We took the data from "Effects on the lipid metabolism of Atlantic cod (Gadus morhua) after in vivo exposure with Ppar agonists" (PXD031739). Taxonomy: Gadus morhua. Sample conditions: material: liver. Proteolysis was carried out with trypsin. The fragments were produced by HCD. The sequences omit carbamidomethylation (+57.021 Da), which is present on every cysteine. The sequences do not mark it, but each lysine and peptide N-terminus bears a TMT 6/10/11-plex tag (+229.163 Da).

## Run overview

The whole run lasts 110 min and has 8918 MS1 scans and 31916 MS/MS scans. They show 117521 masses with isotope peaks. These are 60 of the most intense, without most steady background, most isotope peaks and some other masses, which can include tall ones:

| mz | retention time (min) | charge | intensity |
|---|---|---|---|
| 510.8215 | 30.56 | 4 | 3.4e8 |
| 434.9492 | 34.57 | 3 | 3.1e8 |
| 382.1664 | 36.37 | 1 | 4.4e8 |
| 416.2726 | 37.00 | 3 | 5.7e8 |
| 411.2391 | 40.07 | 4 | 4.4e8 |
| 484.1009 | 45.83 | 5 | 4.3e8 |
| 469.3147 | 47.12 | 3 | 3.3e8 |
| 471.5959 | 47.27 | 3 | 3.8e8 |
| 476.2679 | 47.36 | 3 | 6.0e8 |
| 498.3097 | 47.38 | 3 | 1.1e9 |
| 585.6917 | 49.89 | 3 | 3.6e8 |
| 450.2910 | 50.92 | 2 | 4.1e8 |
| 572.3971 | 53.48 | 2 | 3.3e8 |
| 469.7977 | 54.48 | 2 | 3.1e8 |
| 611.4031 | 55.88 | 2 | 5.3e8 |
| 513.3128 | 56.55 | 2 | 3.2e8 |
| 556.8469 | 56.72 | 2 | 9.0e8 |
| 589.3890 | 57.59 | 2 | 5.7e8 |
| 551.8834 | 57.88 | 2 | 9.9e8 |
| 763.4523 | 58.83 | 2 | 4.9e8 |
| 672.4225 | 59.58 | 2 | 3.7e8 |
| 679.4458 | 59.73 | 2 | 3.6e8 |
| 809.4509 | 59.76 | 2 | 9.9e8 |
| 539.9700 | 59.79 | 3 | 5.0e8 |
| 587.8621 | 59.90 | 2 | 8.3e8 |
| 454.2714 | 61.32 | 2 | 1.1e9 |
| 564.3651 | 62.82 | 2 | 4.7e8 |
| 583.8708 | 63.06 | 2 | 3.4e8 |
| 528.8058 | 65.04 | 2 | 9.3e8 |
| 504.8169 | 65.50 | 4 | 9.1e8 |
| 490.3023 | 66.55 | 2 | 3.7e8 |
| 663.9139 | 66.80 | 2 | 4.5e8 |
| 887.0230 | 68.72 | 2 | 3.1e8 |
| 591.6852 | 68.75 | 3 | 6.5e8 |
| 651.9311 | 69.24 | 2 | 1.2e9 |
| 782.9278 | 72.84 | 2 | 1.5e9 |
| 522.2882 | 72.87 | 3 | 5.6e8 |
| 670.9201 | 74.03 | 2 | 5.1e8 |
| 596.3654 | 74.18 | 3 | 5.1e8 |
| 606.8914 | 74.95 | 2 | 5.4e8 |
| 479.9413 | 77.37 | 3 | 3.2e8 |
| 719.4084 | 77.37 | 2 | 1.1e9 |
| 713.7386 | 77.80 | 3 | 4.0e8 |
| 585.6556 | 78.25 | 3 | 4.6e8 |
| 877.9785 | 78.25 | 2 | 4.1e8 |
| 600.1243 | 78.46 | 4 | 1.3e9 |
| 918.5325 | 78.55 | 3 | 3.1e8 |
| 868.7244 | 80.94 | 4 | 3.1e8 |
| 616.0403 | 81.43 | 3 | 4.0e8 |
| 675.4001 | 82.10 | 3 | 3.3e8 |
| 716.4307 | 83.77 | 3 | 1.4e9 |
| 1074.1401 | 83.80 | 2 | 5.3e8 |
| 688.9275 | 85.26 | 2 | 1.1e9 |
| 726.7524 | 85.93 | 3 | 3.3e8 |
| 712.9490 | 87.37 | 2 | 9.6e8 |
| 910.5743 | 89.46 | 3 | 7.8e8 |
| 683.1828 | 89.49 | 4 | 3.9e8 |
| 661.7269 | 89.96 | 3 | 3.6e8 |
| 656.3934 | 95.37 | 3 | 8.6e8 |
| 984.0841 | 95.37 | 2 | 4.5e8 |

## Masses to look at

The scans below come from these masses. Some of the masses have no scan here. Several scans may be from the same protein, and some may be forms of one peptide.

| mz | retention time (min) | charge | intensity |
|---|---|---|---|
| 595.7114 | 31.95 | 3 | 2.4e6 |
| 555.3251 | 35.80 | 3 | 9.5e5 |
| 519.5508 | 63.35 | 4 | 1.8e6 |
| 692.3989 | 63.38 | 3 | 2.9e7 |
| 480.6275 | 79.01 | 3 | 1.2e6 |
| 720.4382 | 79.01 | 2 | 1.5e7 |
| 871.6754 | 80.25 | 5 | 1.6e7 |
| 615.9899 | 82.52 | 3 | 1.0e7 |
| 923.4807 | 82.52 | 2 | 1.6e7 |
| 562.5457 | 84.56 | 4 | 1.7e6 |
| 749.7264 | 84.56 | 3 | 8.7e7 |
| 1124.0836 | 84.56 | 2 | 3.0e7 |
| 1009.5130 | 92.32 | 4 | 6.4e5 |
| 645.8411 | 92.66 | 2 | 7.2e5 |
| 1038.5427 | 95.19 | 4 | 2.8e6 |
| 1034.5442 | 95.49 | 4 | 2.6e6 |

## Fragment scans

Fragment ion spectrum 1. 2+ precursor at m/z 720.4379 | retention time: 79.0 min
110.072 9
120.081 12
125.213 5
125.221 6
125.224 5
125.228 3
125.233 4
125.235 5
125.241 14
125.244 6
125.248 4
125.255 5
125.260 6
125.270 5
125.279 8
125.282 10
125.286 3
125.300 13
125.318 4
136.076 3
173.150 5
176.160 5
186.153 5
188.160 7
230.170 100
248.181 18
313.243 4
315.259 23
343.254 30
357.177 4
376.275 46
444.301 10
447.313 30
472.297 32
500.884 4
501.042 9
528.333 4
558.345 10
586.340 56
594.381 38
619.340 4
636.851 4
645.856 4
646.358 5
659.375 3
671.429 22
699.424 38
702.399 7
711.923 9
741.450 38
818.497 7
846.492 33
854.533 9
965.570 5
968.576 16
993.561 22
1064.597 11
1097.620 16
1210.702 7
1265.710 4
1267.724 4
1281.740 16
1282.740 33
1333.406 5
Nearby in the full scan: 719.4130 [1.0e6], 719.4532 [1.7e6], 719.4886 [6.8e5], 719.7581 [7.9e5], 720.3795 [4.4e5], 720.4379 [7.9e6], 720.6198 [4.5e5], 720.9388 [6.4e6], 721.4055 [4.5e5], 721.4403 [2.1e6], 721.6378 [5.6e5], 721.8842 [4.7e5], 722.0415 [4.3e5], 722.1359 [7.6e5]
Putative peptide: LENIFFAK - near certain
Source protein: Ubiquitin carboxyl-terminal hydrolase (UCHL5, A0A8C5BGC8)
Ion assignments: F immonium 120.081, tag ion 230.170, a1 315.259, b1 343.254, internal ENI 357.177, y1 376.275, a2 444.301, y2 447.313, b2 472.297, a3 558.345, b3 586.340, y3 594.381, a4 671.429, b4 699.424, p-NH3++ 711.923, y4 741.450, a5 818.497, b5 846.492, y5 854.533, a6 965.570, y6 968.576, b6 993.561, b7 1064.597, y7 1097.620

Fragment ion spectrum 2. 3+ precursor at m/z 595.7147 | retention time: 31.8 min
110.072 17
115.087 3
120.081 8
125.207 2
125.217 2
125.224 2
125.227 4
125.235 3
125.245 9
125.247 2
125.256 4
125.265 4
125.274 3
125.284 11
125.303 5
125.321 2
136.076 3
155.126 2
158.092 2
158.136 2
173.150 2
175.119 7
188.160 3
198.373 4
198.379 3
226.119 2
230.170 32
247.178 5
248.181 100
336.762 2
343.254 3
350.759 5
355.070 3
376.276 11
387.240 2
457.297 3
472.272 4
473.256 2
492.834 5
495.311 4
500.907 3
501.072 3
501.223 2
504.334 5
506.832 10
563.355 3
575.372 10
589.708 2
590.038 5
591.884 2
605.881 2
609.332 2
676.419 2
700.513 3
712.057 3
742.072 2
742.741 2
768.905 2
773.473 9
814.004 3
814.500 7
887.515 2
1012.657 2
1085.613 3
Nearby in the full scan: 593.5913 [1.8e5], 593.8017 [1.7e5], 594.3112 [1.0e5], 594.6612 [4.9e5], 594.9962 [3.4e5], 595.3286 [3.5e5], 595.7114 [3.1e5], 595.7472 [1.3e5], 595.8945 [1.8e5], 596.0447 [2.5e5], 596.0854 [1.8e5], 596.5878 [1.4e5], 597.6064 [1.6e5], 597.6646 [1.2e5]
Putative peptide: LKPTNPTAQK - very likely
Source protein: Nuclear pore complex protein Nup98-Nup96 (NUP98, A0A8C5AJM1)
Ion assignments: tag ion 230.170, b1 343.254, b2++ 350.759, y1 376.276, y5++ 387.240, y2 504.334, b5++ 506.832, y3 575.372, p-H2O+++ 589.708, p-NH3+++ 590.038, b7++ 605.881, y4 676.419, b2 700.513, y5 773.473, y6 887.515, b5 1012.657, y8 1085.613

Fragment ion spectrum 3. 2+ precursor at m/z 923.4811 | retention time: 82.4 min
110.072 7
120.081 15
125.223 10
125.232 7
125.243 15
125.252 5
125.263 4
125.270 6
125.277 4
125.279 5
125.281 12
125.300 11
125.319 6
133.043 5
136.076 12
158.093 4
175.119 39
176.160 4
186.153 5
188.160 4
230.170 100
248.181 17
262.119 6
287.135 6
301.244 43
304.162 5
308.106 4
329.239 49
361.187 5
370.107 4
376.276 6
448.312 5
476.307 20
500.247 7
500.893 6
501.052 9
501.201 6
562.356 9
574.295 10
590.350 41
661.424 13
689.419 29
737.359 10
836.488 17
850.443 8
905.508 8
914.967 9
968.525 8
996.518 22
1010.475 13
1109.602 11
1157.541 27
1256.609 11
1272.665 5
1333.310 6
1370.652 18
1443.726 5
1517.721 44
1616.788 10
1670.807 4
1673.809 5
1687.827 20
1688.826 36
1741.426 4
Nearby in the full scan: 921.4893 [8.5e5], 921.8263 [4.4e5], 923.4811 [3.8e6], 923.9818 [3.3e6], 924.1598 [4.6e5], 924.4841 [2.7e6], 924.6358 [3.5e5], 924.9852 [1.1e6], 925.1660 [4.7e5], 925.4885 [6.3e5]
Putative peptide: VFNVFCLYGNVER - near certain
Source protein: RRM domain-containing protein (A0A8C4YYJ5)
Ion assignments: F immonium 120.081, C(cam) immonium 133.043, Y immonium 136.076, y1-NH3 158.093, y1 175.119, tag ion 230.170, internal FN 262.119, y2-NH3 287.135, a1 301.244, y2 304.162, internal FC 308.106, b1 329.239, internal FNV 361.187, a2 448.312, b2 476.307, y4-NH3 500.247, a3 562.356, y5 574.295, b3 590.350, a4 661.424, b4 689.419, y6 737.359, b5 836.488, y7 850.443, p-NH3++ 914.967, a6 968.525, b6 996.518, y8 1010.475, b7 1109.602, y9 1157.541, y10 1256.609, b8 1272.665, y11 1370.652, b10 1443.726, y12 1517.721

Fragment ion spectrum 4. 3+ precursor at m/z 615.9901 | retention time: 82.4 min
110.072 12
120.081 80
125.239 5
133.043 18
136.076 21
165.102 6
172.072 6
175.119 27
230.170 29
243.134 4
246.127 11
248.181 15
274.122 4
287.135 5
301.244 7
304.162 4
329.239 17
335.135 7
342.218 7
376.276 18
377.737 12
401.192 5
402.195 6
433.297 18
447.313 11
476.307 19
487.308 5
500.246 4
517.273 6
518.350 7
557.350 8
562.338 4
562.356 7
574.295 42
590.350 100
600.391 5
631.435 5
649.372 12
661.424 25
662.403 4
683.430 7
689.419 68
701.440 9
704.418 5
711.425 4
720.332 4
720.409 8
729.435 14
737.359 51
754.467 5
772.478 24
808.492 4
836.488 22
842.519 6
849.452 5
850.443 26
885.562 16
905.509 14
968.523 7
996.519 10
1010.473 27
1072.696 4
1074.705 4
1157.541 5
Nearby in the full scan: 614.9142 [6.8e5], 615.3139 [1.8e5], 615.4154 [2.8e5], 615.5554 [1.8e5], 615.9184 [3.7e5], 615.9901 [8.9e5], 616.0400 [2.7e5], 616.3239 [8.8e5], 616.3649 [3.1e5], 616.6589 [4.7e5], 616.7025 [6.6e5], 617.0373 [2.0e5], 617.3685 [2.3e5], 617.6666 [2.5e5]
Same neutral mass as scan 3, at another charge and at about the same time. Shared peaks include that scan's b6, y1, y2, y5, y6, y7, y8 and y9.
Putative peptide: VFNVFCLYGNVER - near certain
Source protein: RRM domain-containing protein (A0A8C4YYJ5)
Ion assignments: F immonium 120.081, C(cam) immonium 133.043, Y immonium 136.076, internal GN 172.072, y1 175.119, tag ion 230.170, internal CL-CO 246.127, internal CL 274.122, y2-NH3 287.135, a1 301.244, y2 304.162, b1 329.239, internal YGN 335.135, b2 476.307, y4-NH3 500.246, y4 517.273, a3 562.356, y5 574.295, b3 590.350, a4 661.424, b4 689.419, y6-NH3 720.332, y6 737.359, a5 808.492, b5 836.488, y7 850.443, a6 968.523, b6 996.519, y8 1010.473, y9 1157.541

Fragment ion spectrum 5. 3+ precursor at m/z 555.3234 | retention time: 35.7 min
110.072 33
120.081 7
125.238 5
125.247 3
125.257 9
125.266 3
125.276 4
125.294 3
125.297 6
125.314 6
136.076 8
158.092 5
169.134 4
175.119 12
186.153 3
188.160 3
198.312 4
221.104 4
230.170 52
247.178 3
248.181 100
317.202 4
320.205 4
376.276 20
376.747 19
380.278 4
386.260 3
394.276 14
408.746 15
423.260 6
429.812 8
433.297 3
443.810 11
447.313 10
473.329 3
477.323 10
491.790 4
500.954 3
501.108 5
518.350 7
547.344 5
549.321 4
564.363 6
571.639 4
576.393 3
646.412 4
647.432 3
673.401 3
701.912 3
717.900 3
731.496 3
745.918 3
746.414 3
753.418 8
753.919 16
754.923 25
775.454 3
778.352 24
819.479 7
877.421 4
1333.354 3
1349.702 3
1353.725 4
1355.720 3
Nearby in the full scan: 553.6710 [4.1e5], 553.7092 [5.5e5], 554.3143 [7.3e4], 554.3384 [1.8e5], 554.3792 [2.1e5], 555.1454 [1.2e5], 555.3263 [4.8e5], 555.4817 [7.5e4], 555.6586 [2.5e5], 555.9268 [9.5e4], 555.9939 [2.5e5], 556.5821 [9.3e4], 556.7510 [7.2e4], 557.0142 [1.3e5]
Putative peptide: SLKVPGSMSGSR - near certain
Source protein: Caveolae associated protein 1 (CAVIN1, A0A8C5BU08)
Ion assignments: y1-NH3 158.092, y1 175.119, tag ion 230.170, b1 317.202, b3++ 394.276, b4++ 443.810, p-H2O+++ 549.321, b7++ 564.363, b9++ 673.401, b10++ 701.912, y8 778.352, y9 877.421

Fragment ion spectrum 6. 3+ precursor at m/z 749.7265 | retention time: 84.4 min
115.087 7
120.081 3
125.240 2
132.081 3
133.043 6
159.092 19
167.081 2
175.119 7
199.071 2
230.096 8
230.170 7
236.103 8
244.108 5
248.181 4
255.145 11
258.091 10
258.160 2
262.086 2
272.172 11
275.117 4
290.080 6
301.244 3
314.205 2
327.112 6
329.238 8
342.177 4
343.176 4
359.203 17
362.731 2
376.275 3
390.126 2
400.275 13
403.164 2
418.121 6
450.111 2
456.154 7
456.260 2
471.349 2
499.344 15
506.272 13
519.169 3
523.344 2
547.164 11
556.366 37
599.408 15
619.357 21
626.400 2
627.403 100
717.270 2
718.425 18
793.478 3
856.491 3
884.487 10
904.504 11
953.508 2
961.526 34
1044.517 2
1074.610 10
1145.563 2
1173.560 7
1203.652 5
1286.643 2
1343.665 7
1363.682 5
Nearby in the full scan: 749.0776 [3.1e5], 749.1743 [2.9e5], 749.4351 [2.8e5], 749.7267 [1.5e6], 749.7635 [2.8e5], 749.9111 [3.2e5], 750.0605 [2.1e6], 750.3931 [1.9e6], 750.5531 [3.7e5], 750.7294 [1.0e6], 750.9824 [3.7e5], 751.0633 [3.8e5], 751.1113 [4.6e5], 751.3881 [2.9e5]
Putative peptide: VAVGAPCCELGWVLFSPR - near certain
Source protein: C-type lectin domain-containing protein (A0A8C5ACS5)
Ion assignments: F immonium 120.081, C(cam) immonium 133.043, W immonium 159.092, y1 175.119, internal PC-CO 230.096, tag ion 230.170, internal GW 244.108, y2-NH3 255.145, internal PC 258.091, internal CE-CO 262.086, y2 272.172, internal CE 290.080, a1 301.244, b1 329.238, y3-NH3 342.177, internal GWV 343.176, y3 359.203, b2 400.275, internal CEL 403.164, internal PCC 418.121, internal CCE 450.111, internal LGWV 456.260, a3 471.349, b3 499.344, y4 506.272, internal PCCE 547.164, b4 556.366, a5 599.408, y5 619.357, b5 627.403, internal PCCELG 717.270, y6 718.425, a7 856.491, b7 884.487, y7 904.504, y8 961.526, b8 1044.517, y9 1074.610, a9 1145.563, b9 1173.560, y10 1203.652, b10 1286.643, b11 1343.665, y11 1363.682

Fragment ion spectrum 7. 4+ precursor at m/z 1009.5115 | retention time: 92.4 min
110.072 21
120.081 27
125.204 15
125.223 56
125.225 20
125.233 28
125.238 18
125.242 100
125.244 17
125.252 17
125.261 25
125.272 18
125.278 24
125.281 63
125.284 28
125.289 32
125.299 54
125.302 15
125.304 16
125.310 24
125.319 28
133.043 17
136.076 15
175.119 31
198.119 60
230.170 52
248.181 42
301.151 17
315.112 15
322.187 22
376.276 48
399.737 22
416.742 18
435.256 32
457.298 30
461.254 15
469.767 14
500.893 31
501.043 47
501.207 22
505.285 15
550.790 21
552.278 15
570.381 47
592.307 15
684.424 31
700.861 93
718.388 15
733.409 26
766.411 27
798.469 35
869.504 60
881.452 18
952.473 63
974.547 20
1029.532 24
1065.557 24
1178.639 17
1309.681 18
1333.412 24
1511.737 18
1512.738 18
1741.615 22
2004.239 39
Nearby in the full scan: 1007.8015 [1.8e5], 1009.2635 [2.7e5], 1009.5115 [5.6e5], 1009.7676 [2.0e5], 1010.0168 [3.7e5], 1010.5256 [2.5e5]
Putative peptide: QVINNACATQALVSVLLNCSHSDMLLGETLTEFR picked at isotope +1 - toss-up; or QVINNACATQALVSVLLN[+0.9840]CSHSDMLLGETLTEFR - toss-up
A deamidated peptide is hard to tell from a heavier isotope of the unmodified one.
Source protein: Ubiquitin carboxyl-terminal hydrolase (UCHL5, A0A8C5BGC8)
Ion assignments (top candidate): H immonium 110.072, F immonium 120.081, C(cam) immonium 133.043, y1 175.119, tag ion 230.170, internal ATQ 301.151, y2 322.187, b2 457.298, y4 552.278, b3 570.381, b4 684.424, y6 766.411, b5 798.469, b6 869.504, y8 952.473, b7 1029.532, y9 1065.557, y10 1178.639, y11 1309.681, y13 1511.737, y13 M+1 1512.738

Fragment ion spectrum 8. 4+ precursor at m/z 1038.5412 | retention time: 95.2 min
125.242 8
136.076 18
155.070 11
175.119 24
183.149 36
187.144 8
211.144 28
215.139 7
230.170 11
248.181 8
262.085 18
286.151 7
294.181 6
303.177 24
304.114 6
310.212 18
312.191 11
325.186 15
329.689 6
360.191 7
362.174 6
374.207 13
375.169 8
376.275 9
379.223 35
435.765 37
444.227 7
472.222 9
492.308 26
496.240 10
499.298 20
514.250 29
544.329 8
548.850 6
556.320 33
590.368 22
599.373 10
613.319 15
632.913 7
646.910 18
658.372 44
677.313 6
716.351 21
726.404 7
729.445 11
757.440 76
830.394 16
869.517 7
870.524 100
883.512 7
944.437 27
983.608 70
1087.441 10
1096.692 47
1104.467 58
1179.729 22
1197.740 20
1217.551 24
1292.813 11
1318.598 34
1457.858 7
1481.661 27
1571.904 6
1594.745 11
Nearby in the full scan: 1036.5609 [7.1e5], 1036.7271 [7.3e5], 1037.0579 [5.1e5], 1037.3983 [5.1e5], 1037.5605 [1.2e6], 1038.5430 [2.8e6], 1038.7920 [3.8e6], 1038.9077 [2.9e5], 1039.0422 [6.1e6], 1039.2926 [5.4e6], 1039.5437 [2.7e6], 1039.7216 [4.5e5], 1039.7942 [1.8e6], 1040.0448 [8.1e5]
Putative peptide: TVNNVLLLTIM[+15.9949]NPIYPITSDVLYTICNNCGPVQR - near certain
Source protein: RRM domain-containing protein (A0A8C4YYJ5)
Ion assignments: Y immonium 136.076, y1 175.119, internal PI-CO 183.149, internal LT-CO 187.144, internal PI 211.144, internal LT 215.139, tag ion 230.170, internal M[+15.9949]N 262.085, y2-NH3 286.151, internal PIT-H2O 294.181, y2 303.177, internal TSD 304.114, internal PIT 312.191, internal NPI 325.186, internal TIM[+15.9949] 362.174, internal PIY 374.207, internal IM[+15.9949]N 375.169, internal IM[+15.9949]NP 472.222, y4 499.298, internal PITSD 514.250, b3 544.329, y5 556.320, internal PITSDV 613.319, b4 658.372, y6 716.351, a5 729.445, b5 757.440, y7 830.394, b6 870.524, y8 944.437, b7 983.608, y9-NH3 1087.441, b8 1096.692, y9 1104.467, b9-H2O 1179.729, b9 1197.740, y10 1217.551, b10-H2O 1292.813, y11 1318.598, b11 1457.858, y12 1481.661, b12 1571.904, y13 1594.745

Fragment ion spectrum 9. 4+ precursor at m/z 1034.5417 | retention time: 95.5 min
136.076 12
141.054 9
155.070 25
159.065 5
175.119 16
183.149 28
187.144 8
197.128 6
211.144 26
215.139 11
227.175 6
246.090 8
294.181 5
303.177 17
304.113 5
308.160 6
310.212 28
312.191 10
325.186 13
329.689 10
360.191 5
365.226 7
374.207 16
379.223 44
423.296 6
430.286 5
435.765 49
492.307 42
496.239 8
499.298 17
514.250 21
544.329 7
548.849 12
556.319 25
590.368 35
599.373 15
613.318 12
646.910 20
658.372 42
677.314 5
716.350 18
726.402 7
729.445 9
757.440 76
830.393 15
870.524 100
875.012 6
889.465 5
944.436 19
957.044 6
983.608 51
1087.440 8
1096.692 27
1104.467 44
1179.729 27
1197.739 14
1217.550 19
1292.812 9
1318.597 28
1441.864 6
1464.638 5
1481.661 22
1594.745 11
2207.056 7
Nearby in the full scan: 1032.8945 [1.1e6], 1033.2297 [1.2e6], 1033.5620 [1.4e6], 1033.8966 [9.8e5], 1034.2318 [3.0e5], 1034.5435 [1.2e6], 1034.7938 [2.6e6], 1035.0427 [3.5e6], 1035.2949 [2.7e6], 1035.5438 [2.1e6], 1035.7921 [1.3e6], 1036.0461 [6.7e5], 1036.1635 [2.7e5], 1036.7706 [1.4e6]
Against scan 8, the neutral mass is about 16.00 Da lighter. Recurring here: scan 8's y6, y7, y8, y9, y10, y11, y12 and y13. Moved by the same mass: that scan's b11 to 1441.864.
Putative peptide: TVNNVLLLTIMNPIYPITSDVLYTICNNCGPVQR - near certain
Source protein: RRM domain-containing protein (A0A8C4YYJ5)
Ion assignments: Y immonium 136.076, y1 175.119, internal PI-CO 183.149, internal LT-CO 187.144, internal PV 197.128, internal PI 211.144, internal LT 215.139, internal LL 227.175, internal MN 246.090, internal PIT-H2O 294.181, y2 303.177, internal TSD 304.113, internal PIT 312.191, internal NPI 325.186, internal PIY 374.207, b2 430.286, y4 499.298, internal PITSD 514.250, b3 544.329, y5 556.319, internal PITSDV 613.318, b4 658.372, y6 716.350, a5 729.445, b5 757.440, y7 830.393, b6 870.524, y8 944.436, b7 983.608, y9-NH3 1087.440, b8 1096.692, y9 1104.467, b9-H2O 1179.729, b9 1197.739, y10 1217.550, b10-H2O 1292.812, y11 1318.597, b11 1441.864, y12-NH3 1464.638, y12 1481.661, y13 1594.745, y19 2207.056

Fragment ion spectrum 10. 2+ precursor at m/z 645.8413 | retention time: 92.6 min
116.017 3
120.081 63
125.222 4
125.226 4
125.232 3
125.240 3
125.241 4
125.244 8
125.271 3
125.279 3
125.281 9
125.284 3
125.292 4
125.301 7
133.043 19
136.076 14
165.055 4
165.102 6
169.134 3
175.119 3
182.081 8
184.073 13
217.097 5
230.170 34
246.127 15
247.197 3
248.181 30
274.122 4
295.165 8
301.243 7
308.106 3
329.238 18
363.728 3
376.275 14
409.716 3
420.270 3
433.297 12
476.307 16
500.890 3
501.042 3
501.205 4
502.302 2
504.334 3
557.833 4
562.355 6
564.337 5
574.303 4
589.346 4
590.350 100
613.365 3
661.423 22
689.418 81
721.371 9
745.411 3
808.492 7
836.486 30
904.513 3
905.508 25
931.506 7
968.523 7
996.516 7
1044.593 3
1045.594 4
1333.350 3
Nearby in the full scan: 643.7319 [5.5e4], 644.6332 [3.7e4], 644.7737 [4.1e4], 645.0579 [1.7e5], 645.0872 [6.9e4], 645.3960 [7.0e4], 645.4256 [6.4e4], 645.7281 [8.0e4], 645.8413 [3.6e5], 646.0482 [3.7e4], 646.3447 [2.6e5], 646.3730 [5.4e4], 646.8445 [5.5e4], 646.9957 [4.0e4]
Relative to scan 3, this peptide measures about 555.28 Da lighter. Shared peaks include scan 3's b1, b2, b3, b4, b5 and b6. Shifted by that mass: scan 3's y6 to 182.081 (y1 here), y7 to 295.165 (y2 here).
Putative peptide: VFNVFCLY - near certain
Source protein: RRM domain-containing protein (A0A8C4YYJ5)
Ion assignments: F immonium 120.081, C(cam) immonium 133.043, Y immonium 136.076, y1 182.081, tag ion 230.170, internal CL-CO 246.127, internal CL 274.122, y2 295.165, a1 301.243, internal FC 308.106, b1 329.238, b2 476.307, a3 562.355, b3 590.350, a4 661.423, b4 689.418, a5 808.492, b5 836.486, a6 968.523, b6 996.516

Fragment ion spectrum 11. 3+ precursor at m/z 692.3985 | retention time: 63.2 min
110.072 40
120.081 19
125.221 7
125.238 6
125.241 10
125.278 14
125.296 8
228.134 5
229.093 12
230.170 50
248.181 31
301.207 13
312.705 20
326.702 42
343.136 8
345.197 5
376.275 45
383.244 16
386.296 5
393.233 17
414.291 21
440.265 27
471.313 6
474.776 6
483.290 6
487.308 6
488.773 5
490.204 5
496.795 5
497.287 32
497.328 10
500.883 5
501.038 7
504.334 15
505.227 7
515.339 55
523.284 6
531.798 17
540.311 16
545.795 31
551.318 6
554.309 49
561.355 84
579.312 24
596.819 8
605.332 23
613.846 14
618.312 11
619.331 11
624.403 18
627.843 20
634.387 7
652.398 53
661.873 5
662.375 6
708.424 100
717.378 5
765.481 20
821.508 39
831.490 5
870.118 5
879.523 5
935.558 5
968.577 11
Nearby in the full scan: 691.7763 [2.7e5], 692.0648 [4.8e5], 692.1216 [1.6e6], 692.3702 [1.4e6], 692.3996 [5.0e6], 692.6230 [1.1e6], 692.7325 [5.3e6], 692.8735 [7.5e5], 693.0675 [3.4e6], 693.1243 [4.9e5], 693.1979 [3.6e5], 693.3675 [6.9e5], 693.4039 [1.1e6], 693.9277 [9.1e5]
Putative peptide: AITHLNNNFLFGQK - near certain
Source protein: RRM domain-containing protein (A0A8C4YYJ5)
Ion assignments: H immonium 110.072, F immonium 120.081, internal LN 228.134, internal NN 229.093, tag ion 230.170, b1 301.207, b4++ 326.702, internal NNN 343.136, y1 376.275, b5++ 383.244, a2 386.296, b2 414.291, b6++ 440.265, y2-NH3 487.308, b7-NH3++ 488.773, internal NNNF 490.204, b7++ 497.287, b3-H2O 497.328, y2 504.334, b3 515.339, b8-NH3++ 545.795, b8++ 554.309, y3 561.355, b9-NH3++ 619.331, a4 624.403, b9++ 627.843, b4-H2O 634.387, b4 652.398, y4 708.424, b5 765.481, y5 821.508, b6 879.523, y6 968.577

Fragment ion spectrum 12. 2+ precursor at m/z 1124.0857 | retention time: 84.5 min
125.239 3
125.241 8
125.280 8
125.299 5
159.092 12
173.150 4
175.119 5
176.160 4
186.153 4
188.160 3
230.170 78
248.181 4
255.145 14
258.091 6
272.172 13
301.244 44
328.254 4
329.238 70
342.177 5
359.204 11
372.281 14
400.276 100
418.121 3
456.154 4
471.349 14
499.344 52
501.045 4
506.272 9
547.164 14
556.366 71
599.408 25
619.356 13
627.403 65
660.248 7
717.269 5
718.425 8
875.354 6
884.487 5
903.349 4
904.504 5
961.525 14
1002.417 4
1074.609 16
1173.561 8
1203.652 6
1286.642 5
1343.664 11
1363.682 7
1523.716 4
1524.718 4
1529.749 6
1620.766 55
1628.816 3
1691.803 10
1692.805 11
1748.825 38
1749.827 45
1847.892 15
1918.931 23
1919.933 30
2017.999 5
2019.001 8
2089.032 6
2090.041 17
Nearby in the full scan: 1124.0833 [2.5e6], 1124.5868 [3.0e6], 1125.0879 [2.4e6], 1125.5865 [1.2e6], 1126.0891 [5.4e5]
The same neutral mass as scan 6, at another charge and at about the same time. The peaks in common include that scan's y4, y5, y6, y7, y8, y9, y10 and y11.
Putative peptide: VAVGAPCCELGWVLFSPR - near certain
Source protein: C-type lectin domain-containing protein (A0A8C5ACS5)
Ion assignments: W immonium 159.092, y1 175.119, tag ion 230.170, y2-NH3 255.145, internal PC 258.091, y2 272.172, a1 301.244, b1 329.238, y3-NH3 342.177, y3 359.204, a2 372.281, b2 400.276, internal PCC 418.121, a3 471.349, b3 499.344, y4 506.272, internal PCCE 547.164, b4 556.366, a5 599.408, y5 619.356, b5 627.403, internal PCCEL 660.248, internal PCCELG 717.269, y6 718.425, b7 884.487, y7 904.504, y8 961.525, y9 1074.609, b9 1173.561, y10 1203.652, b10 1286.642, b11 1343.664, y11 1363.682, y12 1523.716, y12 M+1 1524.718, b12 1529.749, y13 1620.766, b13 1628.816, y14 1691.803, y14 M+1 1692.805, y15 1748.825, y15 M+1 1749.827, y16 1847.892, y17 1918.931, y17 M+1 1919.933

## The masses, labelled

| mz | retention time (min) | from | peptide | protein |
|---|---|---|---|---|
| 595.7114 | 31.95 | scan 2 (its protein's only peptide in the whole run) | LKPTNPTAQK | NUP98 (rests on one peptide) |
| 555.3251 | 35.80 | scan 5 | SLKVPGSMSGSR | CAVIN1 |
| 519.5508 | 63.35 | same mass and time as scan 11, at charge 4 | AITHLNNNFLFGQK | RRM domain-containing protein (A0A8C4YYJ5) |
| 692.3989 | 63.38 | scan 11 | AITHLNNNFLFGQK | RRM domain-containing protein (A0A8C4YYJ5) |
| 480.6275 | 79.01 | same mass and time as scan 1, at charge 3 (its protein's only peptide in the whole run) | LENIFFAK | UCHL5 (rests on one peptide) |
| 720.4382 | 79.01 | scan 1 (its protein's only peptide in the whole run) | LENIFFAK | UCHL5 (rests on one peptide) |
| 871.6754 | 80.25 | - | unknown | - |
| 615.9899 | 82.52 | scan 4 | VFNVFCLYGNVER | RRM domain-containing protein (A0A8C4YYJ5) |
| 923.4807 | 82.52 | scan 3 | VFNVFCLYGNVER | RRM domain-containing protein (A0A8C4YYJ5) |
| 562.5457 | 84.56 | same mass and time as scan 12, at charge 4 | VAVGAPCCELGWVLFSPR | C-type lectin domain-containing protein (A0A8C5ACS5) |
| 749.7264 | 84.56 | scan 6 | VAVGAPCCELGWVLFSPR | C-type lectin domain-containing protein (A0A8C5ACS5) |
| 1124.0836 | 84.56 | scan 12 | VAVGAPCCELGWVLFSPR | C-type lectin domain-containing protein (A0A8C5ACS5) |
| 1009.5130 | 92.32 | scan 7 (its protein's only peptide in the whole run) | QVINNACATQALVSVLLNCSHSDMLLGETLTEFR picked at isotope +1 (uncertain) | UCHL5 (rests on one peptide) |
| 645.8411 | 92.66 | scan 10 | VFNVFCLY | RRM domain-containing protein (A0A8C4YYJ5) |
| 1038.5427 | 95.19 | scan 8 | TVNNVLLLTIM[+15.9949]NPIYPITSDVLYTICNNCGPVQR | RRM domain-containing protein (A0A8C4YYJ5) |
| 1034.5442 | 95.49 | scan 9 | TVNNVLLLTIMNPIYPITSDVLYTICNNCGPVQR | RRM domain-containing protein (A0A8C4YYJ5) |

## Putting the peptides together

- Scans 1 and 7: 2 peptides of Ubiquitin carboxyl-terminal hydrolase (UCHL5, A0A8C5BGC8). These scans cover residues 74-115 of its 341 residues.
- Scans 3, 4, 8, 9, 10 and 11: 4 peptides of RRM domain-containing protein (A0A8C4YYJ5). These scans cover residues 126-159, 329-341 and 365-378 of its 520 residues.